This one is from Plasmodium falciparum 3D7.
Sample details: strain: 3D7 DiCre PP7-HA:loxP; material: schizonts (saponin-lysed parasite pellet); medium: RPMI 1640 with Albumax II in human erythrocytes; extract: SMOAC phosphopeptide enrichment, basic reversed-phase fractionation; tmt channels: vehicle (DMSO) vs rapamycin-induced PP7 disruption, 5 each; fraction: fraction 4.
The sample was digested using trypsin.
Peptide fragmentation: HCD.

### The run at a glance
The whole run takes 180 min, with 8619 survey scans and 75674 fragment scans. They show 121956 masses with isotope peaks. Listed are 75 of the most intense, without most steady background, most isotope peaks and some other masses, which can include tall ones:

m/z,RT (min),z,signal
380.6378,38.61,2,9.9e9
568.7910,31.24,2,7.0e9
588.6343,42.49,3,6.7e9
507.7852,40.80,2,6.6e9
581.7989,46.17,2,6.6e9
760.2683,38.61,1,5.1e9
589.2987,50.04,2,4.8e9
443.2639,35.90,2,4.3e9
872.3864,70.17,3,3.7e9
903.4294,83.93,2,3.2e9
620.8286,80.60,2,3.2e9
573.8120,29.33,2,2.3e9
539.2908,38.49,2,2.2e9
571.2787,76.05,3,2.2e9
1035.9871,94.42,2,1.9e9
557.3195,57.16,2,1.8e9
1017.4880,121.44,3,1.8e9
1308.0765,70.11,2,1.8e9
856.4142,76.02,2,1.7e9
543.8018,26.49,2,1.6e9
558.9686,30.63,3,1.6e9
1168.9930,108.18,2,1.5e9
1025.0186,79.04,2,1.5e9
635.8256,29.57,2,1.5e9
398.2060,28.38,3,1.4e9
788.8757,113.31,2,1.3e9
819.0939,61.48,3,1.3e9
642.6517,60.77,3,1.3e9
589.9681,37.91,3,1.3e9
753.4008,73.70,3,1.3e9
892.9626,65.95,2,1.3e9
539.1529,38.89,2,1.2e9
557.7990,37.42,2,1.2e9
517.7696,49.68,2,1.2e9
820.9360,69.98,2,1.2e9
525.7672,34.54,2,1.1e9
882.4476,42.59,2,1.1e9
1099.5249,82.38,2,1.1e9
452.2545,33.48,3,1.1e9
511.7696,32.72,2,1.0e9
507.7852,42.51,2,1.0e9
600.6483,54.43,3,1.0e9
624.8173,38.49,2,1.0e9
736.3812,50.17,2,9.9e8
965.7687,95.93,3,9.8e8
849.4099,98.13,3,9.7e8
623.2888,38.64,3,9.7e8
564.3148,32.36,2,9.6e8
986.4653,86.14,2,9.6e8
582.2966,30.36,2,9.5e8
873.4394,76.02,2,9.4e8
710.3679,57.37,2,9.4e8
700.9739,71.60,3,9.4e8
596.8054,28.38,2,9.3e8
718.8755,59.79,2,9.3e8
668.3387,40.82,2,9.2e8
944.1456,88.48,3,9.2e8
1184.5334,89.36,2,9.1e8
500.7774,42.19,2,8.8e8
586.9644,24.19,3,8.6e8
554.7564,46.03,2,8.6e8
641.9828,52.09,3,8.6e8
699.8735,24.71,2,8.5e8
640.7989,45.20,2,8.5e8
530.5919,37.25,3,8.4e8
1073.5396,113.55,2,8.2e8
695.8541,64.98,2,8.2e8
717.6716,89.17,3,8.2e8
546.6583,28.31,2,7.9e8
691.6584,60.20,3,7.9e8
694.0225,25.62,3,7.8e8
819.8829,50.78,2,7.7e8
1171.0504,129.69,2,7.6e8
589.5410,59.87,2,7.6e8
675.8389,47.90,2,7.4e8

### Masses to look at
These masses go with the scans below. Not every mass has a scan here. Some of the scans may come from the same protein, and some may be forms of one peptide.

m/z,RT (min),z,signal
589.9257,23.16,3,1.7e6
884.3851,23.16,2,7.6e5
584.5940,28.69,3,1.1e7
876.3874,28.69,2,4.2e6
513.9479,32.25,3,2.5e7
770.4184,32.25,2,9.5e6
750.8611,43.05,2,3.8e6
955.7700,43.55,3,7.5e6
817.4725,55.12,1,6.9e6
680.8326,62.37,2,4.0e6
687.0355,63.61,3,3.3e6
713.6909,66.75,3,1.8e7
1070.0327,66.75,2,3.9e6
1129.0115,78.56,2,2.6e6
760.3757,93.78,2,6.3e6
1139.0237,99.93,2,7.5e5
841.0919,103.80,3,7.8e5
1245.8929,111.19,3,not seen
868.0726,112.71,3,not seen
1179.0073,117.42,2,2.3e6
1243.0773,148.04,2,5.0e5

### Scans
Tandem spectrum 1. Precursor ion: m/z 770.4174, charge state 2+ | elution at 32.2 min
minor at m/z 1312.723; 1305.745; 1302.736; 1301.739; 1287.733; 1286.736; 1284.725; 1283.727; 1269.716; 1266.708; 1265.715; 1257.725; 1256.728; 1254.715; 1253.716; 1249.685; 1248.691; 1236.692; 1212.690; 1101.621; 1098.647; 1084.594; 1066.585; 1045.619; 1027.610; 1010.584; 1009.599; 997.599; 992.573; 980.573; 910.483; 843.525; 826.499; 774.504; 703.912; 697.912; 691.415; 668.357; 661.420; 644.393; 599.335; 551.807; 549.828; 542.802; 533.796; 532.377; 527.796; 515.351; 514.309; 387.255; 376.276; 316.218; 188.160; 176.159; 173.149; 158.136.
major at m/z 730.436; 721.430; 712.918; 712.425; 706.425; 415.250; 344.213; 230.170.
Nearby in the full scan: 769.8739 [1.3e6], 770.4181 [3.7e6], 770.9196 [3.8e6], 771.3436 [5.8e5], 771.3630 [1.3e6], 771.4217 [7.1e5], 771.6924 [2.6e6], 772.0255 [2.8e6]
Peak assignments: 721.430 = prec-H3PO4++; 230.170 = whole tag; 344.213 = b1; 415.250 = b2; 376.276 = y1; 387.255 = a2; 1027.610 = y7-H3PO4; 316.218 = a1; 532.377 = y2; 1098.647 = y8-H3PO4; 668.357 = b5-H3PO4; 533.796 = b8-H3PO4++; 774.504 = y4; 843.525 = y5-H3PO4; 514.309 = y7-H3PO4++; 515.351 = y2-NH3; 1066.585 = b8-H3PO4; 599.335 = b4; 661.420 = y3; 644.393 = y3-NH3; 549.828 = y8-H3PO4++; 910.483 = b7-H3PO4
Possible sequences:
1. [TMT6plex]-NAPSS[Phospho]IERK[TMT6plex]	0.95

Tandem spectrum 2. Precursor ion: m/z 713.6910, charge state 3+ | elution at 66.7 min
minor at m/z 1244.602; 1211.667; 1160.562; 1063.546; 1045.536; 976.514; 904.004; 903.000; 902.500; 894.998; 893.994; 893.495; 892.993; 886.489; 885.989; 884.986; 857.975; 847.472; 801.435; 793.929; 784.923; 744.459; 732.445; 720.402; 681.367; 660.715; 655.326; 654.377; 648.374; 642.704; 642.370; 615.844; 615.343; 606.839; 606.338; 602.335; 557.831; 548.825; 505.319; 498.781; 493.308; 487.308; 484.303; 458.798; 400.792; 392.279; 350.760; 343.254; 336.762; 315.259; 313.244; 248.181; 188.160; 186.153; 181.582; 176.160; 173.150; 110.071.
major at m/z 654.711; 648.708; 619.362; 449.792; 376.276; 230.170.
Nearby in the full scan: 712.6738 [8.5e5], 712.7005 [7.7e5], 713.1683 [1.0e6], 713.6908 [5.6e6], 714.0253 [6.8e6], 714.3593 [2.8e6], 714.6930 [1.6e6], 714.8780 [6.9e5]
Peak assignments: 230.170 = whole tag; 376.276 = y1; 449.792 = b4-H3PO4++; 619.362 = y3; 732.445 = y4; 392.279 = b3-H3PO4++; 505.319 = y2; 343.254 = b1; 315.259 = a1; 1045.536 = y7-H3PO4; 350.760 = b2++; 847.472 = y5; 655.326 = b7-H3PO4++; 487.308 = y2-H2O; 498.781 = b4++; 976.514 = y6; 602.335 = y3-NH3; 1160.562 = y8-H3PO4
Possible sequences:
1. [TMT6plex]-IK[TMT6plex]T[Phospho]DS[Phospho]EDINEK[TMT6plex]	0.99

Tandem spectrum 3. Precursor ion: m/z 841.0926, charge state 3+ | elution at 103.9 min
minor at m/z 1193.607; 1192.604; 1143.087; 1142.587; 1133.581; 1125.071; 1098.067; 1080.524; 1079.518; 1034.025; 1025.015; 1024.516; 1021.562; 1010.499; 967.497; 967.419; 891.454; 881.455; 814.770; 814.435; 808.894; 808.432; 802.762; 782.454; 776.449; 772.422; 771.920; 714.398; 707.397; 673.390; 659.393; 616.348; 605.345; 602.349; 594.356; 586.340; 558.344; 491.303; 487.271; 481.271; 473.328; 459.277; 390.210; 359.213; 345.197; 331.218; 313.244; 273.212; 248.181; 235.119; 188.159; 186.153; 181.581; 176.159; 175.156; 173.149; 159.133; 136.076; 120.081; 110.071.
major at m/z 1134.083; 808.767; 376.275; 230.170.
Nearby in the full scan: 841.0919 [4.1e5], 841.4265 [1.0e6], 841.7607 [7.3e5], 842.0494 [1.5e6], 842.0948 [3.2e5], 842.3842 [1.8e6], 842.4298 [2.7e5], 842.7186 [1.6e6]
Peak assignments: 230.170 = whole tag; 376.275 = y1; 359.213 = b1; 487.271 = b2; 808.432 = prec-H3PO4+++; 331.218 = a1; 586.340 = b3; 881.455 = y5; 605.345 = y3; 616.348 = b6++; 772.422 = b9-H3PO4++ isotope; 714.398 = b4; 558.344 = a3; 491.303 = y2; 1080.524 = y7-H3PO4 isotope; 459.277 = a2; 120.081 = imm(F); 1193.607 = y8-H3PO4 isotope; 771.920 = b9-H3PO4++; 707.397 = b8-H3PO4++; 1024.516 = b13-H3PO4++; 1079.518 = y7-H3PO4; 1010.499 = y6; 1192.604 = y8-H3PO4
Possible sequences:
1. [TMT6plex]-EQVQC[Carbamidomethyl]K[TMT6plex]IS[Phospho]EFENDK[TMT6plex]	0.99

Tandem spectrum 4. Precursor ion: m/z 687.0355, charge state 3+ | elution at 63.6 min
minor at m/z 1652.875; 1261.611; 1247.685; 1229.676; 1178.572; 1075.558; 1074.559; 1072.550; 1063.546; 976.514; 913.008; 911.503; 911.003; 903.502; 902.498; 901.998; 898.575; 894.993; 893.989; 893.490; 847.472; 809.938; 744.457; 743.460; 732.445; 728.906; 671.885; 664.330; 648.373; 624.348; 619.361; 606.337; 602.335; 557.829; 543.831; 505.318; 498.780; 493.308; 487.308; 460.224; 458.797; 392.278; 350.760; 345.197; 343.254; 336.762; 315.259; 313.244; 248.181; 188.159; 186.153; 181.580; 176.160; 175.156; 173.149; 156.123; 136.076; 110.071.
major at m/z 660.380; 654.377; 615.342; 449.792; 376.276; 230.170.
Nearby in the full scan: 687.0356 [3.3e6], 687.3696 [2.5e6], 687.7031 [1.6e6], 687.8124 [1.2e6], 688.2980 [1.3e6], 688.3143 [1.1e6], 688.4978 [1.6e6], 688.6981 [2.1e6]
Against scan 2, the neutral mass is about 79.97 Da lighter. Shared peaks include scan 2's b2++, b4++, y1, y2, y3, y4, y5 and y6.
Peak assignments: 230.170 = whole tag; 615.342 = b7-H3PO4++; 654.377 = prec-H3PO4+++; 449.792 = b4-H3PO4++; 376.276 = y1; 619.361 = y3; 732.445 = y4; 392.278 = b3-H3PO4++; 1063.546 = y7; 505.318 = y2; 343.254 = b1; 315.259 = a1; 847.472 = y5; 1229.676 = b7-H3PO4; 350.760 = b2++; 557.829 = b6-H3PO4++; 809.938 = y10-H3PO4++; 1178.572 = y8; 728.906 = b9-H3PO4++; 671.885 = b8-H3PO4++; 602.335 = y3-NH3; 1261.611 = y9-H3PO4; 898.575 = b4-H3PO4; 498.780 = b4++; 487.308 = y2-H2O; 493.308 = b5-H3PO4++; 976.514 = y6; 664.330 = b7++
Possible sequences:
1. [TMT6plex]-IK[TMT6plex]T[Phospho]DSEDINEK[TMT6plex]	0.99

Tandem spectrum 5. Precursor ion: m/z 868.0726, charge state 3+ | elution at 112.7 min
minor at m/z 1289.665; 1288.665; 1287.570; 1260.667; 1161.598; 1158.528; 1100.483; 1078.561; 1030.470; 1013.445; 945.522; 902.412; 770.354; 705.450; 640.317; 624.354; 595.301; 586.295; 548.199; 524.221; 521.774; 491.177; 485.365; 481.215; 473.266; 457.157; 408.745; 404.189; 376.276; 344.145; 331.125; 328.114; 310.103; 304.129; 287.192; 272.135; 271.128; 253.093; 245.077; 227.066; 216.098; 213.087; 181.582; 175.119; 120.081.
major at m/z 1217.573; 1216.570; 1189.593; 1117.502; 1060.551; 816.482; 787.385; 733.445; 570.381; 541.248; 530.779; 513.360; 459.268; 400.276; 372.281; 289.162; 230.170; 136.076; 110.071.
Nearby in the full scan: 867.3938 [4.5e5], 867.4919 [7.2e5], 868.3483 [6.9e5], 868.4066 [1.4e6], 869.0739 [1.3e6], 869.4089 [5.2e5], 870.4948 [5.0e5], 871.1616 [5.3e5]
Peak assignments: 289.162 = y2; 570.381 = b4; 513.360 = b3; 230.170 = whole tag; 1117.502 = y9; 400.276 = b2; 733.445 = b5; 787.385 = y6; 136.076 = imm(Y); 1189.593 = b9-H3PO4; 110.071 = imm(H); 541.248 = y4; 1060.551 = b8-H3PO4; 816.482 = b6-H3PO4; 1217.573 = y10 isotope; 372.281 = a2; 1216.570 = y10; 245.077 = internal-ED; 404.189 = y3; 705.450 = a5; 902.412 = y7; 175.119 = y1; 287.192 = b1; 272.135 = y2-NH3; 253.093 = internal-HD; 331.125 = internal-SQD; 640.317 = y5; 945.522 = b7-H3PO4; 524.221 = y4-NH3; 485.365 = a3; 1030.470 = y8; 1013.445 = y8-NH3; 1287.570 = b9; 227.066 = internal-ED-H2O; 120.081 = imm(F); 1100.483 = y9-NH3; 216.098 = internal-SQ; 1289.665 = b10-H3PO4 isotope; 1158.528 = b8; 271.128 = y4++; 1288.665 = b10-H3PO4; 344.145 = internal-DEV; 770.354 = y6-NH3
Possible sequences:
1. [TMT6plex]-GILGYT[Phospho]EDEVVSQDFVHDNR	0.99

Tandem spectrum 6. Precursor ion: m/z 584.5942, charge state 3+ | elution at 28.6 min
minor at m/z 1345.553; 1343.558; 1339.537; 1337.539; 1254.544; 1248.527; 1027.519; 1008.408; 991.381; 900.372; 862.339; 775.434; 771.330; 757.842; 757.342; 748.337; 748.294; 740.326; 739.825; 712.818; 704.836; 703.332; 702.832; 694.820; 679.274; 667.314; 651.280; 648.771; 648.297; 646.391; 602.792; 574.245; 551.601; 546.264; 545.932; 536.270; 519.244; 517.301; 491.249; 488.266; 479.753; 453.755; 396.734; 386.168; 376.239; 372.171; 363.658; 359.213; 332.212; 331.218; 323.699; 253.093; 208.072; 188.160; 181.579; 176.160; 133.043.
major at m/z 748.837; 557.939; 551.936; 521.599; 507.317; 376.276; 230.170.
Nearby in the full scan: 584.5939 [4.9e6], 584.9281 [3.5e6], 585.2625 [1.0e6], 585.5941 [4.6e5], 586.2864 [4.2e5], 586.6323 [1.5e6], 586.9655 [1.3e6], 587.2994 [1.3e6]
Peak assignments: 551.936 = prec-H3PO4+++; 230.170 = whole tag; 507.317 = y2; 376.276 = y1; 519.244 = b2; 359.213 = b1; 332.212 = y3++; 646.391 = y3-NH3; 331.218 = a1; 648.297 = y8-H3PO4++; 491.249 = a2; 453.755 = y5++; 133.043 = imm(C(cam)); 574.245 = b7-H3PO4++; 862.339 = b5-H3PO4; 396.734 = y4++; 651.280 = a3; 679.274 = b3; 991.381 = b6-H3PO4; 748.294 = b4-H3PO4; 323.699 = y3-NH3++; 775.434 = y4-NH3; 488.266 = y6-H3PO4++
Possible sequences:
1. [TMT6plex]-EC[Carbamidomethyl]C[Carbamidomethyl]S[Phospho]NERMK[TMT6plex]	0.99

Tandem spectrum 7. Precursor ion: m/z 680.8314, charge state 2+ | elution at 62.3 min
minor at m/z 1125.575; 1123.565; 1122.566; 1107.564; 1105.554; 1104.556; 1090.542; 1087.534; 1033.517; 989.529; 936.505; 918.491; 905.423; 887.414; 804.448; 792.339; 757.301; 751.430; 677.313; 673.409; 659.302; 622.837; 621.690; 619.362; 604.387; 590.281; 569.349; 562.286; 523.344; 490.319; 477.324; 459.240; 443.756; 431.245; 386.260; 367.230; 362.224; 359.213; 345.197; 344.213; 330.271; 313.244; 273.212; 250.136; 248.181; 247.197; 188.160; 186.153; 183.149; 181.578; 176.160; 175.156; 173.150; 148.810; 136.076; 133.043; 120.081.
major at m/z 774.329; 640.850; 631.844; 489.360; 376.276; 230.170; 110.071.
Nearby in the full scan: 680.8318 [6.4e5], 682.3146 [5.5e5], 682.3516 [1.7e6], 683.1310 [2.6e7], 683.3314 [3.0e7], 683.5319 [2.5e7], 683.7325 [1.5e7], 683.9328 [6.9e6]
Peak assignments: 230.170 = whole tag; 631.844 = prec-H3PO4++; 376.276 = y1; 489.360 = y2; 774.329 = b5-H3PO4; 345.197 = b1; 459.240 = b2; 562.286 = a3; 659.302 = b4-H3PO4; 918.491 = y6-H3PO4; 604.387 = y3; 590.281 = b3; 673.409 = y4-H3PO4; 887.414 = b6-H3PO4; 431.245 = a2; 804.448 = y5-H3PO4
Possible sequences:
1. [TMT6plex]-DNMS[Phospho]DIK[TMT6plex]	0.99

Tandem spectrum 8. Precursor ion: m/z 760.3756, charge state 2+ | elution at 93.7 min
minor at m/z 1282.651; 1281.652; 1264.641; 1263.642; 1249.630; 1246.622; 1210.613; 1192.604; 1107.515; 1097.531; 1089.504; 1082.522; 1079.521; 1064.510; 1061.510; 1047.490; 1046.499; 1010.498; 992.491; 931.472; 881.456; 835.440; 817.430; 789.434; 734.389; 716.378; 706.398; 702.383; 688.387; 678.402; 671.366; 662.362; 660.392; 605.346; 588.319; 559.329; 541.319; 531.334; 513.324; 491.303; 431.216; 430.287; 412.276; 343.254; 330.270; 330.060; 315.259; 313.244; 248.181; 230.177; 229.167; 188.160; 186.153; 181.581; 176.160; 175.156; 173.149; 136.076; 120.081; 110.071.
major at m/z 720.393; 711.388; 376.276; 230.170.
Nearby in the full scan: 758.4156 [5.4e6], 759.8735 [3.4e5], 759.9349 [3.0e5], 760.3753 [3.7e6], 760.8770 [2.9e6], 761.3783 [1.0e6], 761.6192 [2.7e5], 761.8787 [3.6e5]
Compared with scan 3, this peptide measures about 1001.52 Da lighter. Shared peaks include scan 3's y1, y2, y3, y5 and y6.
Peak assignments: 230.170 = whole tag; 711.388 = prec-H3PO4++; 376.276 = y1; 315.259 = a1; 343.254 = b1; 412.276 = b2-H3PO4; 1046.499 = b7-H3PO4; 1079.521 = y7-H3PO4; 605.346 = y3; 541.319 = b3-H3PO4; 881.456 = y5; 734.389 = y4; 817.430 = b5-H3PO4; 491.303 = y2; 688.387 = b4-H3PO4; 1010.498 = y6; 931.472 = b6-H3PO4; 992.491 = y6-H2O; 716.378 = y4-H2O; 120.081 = imm(F); 588.319 = y3-NH3
Possible sequences:
1. [TMT6plex]-IS[Phospho]EFENDK[TMT6plex]	0.99

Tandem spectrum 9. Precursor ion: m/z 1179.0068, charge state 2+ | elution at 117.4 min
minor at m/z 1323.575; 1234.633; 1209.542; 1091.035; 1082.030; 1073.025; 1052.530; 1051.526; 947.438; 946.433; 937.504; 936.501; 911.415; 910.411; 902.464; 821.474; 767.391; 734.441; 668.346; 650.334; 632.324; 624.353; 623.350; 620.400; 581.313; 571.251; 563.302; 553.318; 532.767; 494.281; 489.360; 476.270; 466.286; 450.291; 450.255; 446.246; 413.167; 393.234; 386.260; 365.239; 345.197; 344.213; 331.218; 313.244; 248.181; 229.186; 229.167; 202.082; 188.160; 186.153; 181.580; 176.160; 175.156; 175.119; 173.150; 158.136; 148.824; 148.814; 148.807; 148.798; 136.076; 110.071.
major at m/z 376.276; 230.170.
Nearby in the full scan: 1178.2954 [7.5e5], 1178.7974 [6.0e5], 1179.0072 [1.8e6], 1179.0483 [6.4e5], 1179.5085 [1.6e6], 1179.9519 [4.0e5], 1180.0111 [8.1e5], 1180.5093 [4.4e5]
Peak assignments: 230.170 = whole tag; 376.276 = y1; 393.234 = b1; 494.281 = b2; 365.239 = a1; 489.360 = y2; 650.334 = b4-H2O; 136.076 = imm(Y); 821.474 = y5; 466.286 = a2; 620.400 = y3; 476.270 = b2-H2O; 581.313 = b3; 734.441 = y4; 553.318 = a3; 936.501 = y6; 563.302 = b3-H2O; 668.346 = b4; 1052.530 = y7 isotope; 1051.526 = y7
Possible sequences:
1. [TMT6plex]-YTSSY[Phospho]DS[Phospho]LDDSNMIK[TMT6plex]	0.75
2. [TMT6plex]-YTSS[Phospho]Y[Phospho]DSLDDSNMIK[TMT6plex]	0.10
3. [TMT6plex]-YTSS[Phospho]YDS[Phospho]LDDSNMIK[TMT6plex]	0.10

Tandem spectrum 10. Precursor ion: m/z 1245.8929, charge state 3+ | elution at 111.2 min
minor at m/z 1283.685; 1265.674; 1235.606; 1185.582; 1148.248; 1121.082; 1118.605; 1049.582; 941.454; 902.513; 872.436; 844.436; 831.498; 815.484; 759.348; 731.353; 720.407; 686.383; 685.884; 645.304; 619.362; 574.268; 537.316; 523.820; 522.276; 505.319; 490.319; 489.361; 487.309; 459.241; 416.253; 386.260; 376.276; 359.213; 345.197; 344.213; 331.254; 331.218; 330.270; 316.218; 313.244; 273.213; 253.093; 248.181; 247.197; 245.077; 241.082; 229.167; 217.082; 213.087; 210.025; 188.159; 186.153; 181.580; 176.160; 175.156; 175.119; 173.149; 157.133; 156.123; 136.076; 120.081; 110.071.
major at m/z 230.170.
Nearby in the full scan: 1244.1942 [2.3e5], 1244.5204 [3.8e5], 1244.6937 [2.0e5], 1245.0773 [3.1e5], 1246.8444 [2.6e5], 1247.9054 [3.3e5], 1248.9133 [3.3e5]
Peak assignments: none
Possible sequences: no confident match

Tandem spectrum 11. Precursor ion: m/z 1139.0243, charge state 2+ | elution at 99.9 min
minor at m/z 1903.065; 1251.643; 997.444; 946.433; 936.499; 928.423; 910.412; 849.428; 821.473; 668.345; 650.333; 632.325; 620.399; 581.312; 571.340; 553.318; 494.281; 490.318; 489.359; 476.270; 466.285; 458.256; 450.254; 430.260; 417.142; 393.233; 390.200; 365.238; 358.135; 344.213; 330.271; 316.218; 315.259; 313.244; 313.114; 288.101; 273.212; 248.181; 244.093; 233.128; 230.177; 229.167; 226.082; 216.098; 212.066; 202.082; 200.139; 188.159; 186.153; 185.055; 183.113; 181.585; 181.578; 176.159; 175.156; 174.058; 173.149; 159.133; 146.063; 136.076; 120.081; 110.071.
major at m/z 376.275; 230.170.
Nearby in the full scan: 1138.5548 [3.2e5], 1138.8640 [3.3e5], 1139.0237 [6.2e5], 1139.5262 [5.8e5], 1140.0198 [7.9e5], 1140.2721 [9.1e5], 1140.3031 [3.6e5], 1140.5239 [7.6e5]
Peak assignments: 230.170 = whole tag; 376.275 = y1; 393.233 = b1; 365.238 = a1; 494.281 = b2; 136.076 = imm(Y); 489.359 = y2; 946.433 = b6; 466.285 = a2; 650.333 = b4-H2O; 821.473 = y5; 620.399 = y3; 928.423 = b6-H2O; 581.312 = b3; 936.499 = y6; 668.345 = b4; 553.318 = a3; 476.270 = b2-H2O
Possible sequences:
1. [TMT6plex]-YTSSYDS[Phospho]LDDSNMIK[TMT6plex]	0.80
2. [TMT6plex]-YTSS[Phospho]YDSLDDSNMIK[TMT6plex]	0.10
3. [TMT6plex]-YTSSY[Phospho]DSLDDSNMIK[TMT6plex]	0.05

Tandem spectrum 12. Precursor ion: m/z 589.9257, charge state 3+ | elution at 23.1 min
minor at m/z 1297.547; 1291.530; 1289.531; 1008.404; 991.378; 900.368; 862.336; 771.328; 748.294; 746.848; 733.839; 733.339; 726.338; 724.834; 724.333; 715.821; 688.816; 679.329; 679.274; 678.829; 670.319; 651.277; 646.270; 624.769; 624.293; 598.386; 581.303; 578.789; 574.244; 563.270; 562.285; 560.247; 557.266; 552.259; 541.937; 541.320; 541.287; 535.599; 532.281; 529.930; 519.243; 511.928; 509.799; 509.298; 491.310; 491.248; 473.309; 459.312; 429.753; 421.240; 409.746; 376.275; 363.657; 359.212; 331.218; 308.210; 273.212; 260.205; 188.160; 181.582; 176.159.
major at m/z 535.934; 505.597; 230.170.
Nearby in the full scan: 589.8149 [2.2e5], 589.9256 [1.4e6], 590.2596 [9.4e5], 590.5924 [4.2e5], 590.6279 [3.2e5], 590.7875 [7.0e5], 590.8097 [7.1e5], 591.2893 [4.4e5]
Compared with scan 6, the neutral mass is about 15.99 Da heavier. Shared peaks include scan 6's b1, b2, b3 and y1.
Peak assignments: 230.170 = whole tag; 459.312 = y2-CH4SO; 376.275 = y1; 519.243 = b2; 359.212 = b1; 557.266 = prec-H3PO4+++; 574.244 = b7-H3PO4++; 331.218 = a1; 748.294 = b4-H3PO4; 491.248 = a2; 862.336 = b5-H3PO4; 991.378 = b6-H3PO4; 651.277 = a3; 679.274 = b3
Possible sequences:
1. [TMT6plex]-EC[Carbamidomethyl]C[Carbamidomethyl]S[Phospho]NERM[Oxidation]K[TMT6plex]	0.90

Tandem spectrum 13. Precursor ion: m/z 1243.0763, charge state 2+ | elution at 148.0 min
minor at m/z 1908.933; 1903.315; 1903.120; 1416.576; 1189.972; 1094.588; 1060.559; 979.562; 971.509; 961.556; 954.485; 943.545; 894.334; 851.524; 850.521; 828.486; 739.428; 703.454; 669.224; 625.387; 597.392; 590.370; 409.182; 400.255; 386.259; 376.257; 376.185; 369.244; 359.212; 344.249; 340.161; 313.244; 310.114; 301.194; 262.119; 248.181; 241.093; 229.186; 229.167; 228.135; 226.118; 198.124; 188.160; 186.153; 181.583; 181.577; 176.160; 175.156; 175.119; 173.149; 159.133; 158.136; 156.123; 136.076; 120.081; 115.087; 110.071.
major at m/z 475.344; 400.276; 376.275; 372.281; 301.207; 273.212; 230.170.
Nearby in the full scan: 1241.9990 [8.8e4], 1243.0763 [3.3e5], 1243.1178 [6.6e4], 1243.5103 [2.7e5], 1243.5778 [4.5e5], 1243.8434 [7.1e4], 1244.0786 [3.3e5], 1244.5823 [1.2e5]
Peak assignments: 230.170 = whole tag; 301.207 = b1; 400.276 = b2; 475.344 = y2; 376.275 = y1; 273.212 = a1; 372.281 = a2; 590.370 = y3; 226.118 = internal-PQ; 340.161 = internal-PQN; 703.454 = y4; 625.387 = b4; 120.081 = imm(F); 961.556 = y6-H2O; 979.562 = y6; 850.521 = y5; 1094.588 = y7; 739.428 = b5; 597.392 = a4; 262.119 = internal-NF; 198.124 = internal-PQ-CO; 376.185 = internal-FLD
Possible sequences:
1. [TMT6plex]-AVPQNS[Phospho]GS[Phospho]NFDEFLDVK[TMT6plex]	0.99

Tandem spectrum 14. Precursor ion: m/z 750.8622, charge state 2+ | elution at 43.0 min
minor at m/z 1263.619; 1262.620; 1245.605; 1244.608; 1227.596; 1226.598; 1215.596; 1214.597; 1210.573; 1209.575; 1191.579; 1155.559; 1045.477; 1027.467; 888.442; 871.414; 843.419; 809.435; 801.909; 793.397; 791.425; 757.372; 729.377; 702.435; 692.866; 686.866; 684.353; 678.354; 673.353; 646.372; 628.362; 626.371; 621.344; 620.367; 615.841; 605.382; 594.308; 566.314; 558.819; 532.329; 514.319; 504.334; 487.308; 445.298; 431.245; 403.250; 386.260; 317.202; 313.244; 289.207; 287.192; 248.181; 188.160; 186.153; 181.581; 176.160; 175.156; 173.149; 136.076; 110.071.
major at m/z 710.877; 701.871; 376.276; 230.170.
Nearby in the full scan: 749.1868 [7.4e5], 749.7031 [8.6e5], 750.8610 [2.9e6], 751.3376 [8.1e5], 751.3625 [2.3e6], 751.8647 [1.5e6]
Peak assignments: 230.170 = whole tag; 701.871 = prec-H3PO4++; 376.276 = y1; 594.308 = b3; 871.414 = b5; 566.314 = a3; 431.245 = b2; 757.372 = b4; 317.202 = b1; 729.377 = a4; 445.298 = y2-H3PO4; 289.207 = a1; 403.250 = a2; 532.329 = y3-H3PO4; 1027.467 = b7-H3PO4; 646.372 = y4-H3PO4; 136.076 = imm(Y); 843.419 = a5; 809.435 = y5-H3PO4
Possible sequences:
1. [TMT6plex]-SNYYNSS[Phospho]K[TMT6plex]	0.90
2. [TMT6plex]-SNYYNS[Phospho]SK[TMT6plex]	0.05

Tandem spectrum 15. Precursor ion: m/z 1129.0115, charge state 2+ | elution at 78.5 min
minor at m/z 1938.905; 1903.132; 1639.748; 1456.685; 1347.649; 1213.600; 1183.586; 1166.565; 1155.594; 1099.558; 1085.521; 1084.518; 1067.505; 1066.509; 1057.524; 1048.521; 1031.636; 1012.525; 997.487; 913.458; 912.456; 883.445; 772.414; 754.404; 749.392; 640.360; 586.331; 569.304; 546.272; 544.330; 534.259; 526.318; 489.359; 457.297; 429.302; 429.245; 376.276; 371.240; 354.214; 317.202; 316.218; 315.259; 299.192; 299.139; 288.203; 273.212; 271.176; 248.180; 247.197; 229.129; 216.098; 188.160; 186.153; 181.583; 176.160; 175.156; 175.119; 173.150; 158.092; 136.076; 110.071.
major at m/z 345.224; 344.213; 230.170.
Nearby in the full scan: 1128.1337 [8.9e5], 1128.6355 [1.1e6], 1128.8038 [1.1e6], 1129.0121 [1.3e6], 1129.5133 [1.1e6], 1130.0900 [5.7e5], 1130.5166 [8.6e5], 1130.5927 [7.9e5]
Peak assignments: 230.170 = whole tag; 344.213 = b1; 175.119 = y1; 136.076 = imm(Y); 316.218 = a1; 429.302 = a2; 457.297 = b2; 526.318 = b3-H3PO4; 288.203 = y2; 1085.521 = b8-H3PO4 isotope; 271.176 = y2-NH3; 883.445 = b6-H3PO4; 158.092 = y1-NH3; 997.487 = b7-H3PO4; 1057.524 = y8-H2O; 754.404 = b5-H3PO4; 640.360 = b4-H3PO4; 1084.518 = b8-H3PO4; 749.392 = y6-CH4SO; 1183.586 = b9-H3PO4; 371.240 = y3-CH4SO; 586.331 = y5-CH4SO; 912.456 = y7-CH4SO
Possible sequences:
1. [TMT6plex]-NLS[Phospho]NNENSVYYNTM[Oxidation]LR	0.90
2. [TMT6plex]-NLSNNENS[Phospho]VYYNTM[Oxidation]LR	0.05

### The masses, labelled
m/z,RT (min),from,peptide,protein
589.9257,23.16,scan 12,[TMT6plex]-EC[Carbamidomethyl]C[Carbamidomethyl]S[Phospho]NERM[Oxidation]K[TMT6plex],PIP5K
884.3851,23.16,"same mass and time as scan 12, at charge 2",[TMT6plex]-EC[Carbamidomethyl]C[Carbamidomethyl]S[Phospho]NERM[Oxidation]K[TMT6plex],PIP5K
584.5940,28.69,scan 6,[TMT6plex]-EC[Carbamidomethyl]C[Carbamidomethyl]S[Phospho]NERMK[TMT6plex],PIP5K
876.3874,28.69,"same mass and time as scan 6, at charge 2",[TMT6plex]-EC[Carbamidomethyl]C[Carbamidomethyl]S[Phospho]NERMK[TMT6plex],PIP5K
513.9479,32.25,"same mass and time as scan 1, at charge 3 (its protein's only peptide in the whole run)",[TMT6plex]-NAPSS[Phospho]IERK[TMT6plex],RRM domain-containing protein (C6KT14) (rests on one peptide)
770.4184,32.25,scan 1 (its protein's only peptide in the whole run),[TMT6plex]-NAPSS[Phospho]IERK[TMT6plex],RRM domain-containing protein (C6KT14) (rests on one peptide)
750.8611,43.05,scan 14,[TMT6plex]-SNYYNSS[Phospho]K[TMT6plex] (site uncertain),PIP5K
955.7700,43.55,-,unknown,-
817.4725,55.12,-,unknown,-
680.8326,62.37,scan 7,[TMT6plex]-DNMS[Phospho]DIK[TMT6plex],Poly(A) RNA polymerase mitochondrial-like central palm domain-containing protein (Q8I5E4)
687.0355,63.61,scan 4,[TMT6plex]-IK[TMT6plex]T[Phospho]DSEDINEK[TMT6plex],Poly(A) RNA polymerase mitochondrial-like central palm domain-containing protein (Q8I5E4)
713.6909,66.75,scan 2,[TMT6plex]-IK[TMT6plex]T[Phospho]DS[Phospho]EDINEK[TMT6plex],Poly(A) RNA polymerase mitochondrial-like central palm domain-containing protein (Q8I5E4)
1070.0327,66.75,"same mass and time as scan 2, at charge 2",[TMT6plex]-IK[TMT6plex]T[Phospho]DS[Phospho]EDINEK[TMT6plex],Poly(A) RNA polymerase mitochondrial-like central palm domain-containing protein (Q8I5E4)
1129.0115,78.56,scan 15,[TMT6plex]-NLS[Phospho]NNENSVYYNTM[Oxidation]LR (site uncertain),PIP5K
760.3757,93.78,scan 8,[TMT6plex]-IS[Phospho]EFENDK[TMT6plex],PIP5K
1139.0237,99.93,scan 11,[TMT6plex]-YTSSYDS[Phospho]LDDSNMIK[TMT6plex] (site uncertain),PIP5K
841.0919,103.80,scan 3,[TMT6plex]-EQVQC[Carbamidomethyl]K[TMT6plex]IS[Phospho]EFENDK[TMT6plex],PIP5K
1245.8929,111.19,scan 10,unknown,-
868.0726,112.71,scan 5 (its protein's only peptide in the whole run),[TMT6plex]-GILGYT[Phospho]EDEVVSQDFVHDNR,Glyceraldehyde-3-phosphate dehydrogenase (Q8IKK7) (rests on one peptide)
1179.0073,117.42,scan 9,[TMT6plex]-YTSSY[Phospho]DS[Phospho]LDDSNMIK[TMT6plex] (site uncertain),PIP5K
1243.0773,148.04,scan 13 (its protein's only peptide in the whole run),[TMT6plex]-AVPQNS[Phospho]GS[Phospho]NFDEFLDVK[TMT6plex],Plasmodium RESA N-terminal domain-containing protein (Q8I635) (rests on one peptide)

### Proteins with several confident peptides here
- Scans 2, 4 and 7: 2 peptides of Poly(A) RNA polymerase mitochondrial-like central palm domain-containing protein (PF3D7_1227400, Q8I5E4). These scans cover residues 837-847 and 1023-1029 of its 1172 residues.
- Scans 3, 6, 8, 9, 11, 12, 14 and 15: 6 peptides of Phosphatidylinositol 4-phosphate 5-kinase (PIP5K, Q8I239). These scans cover residues 811-819, 859-872, 1208-1223, 1261-1275 and 1314-1321 of its 1710 residues.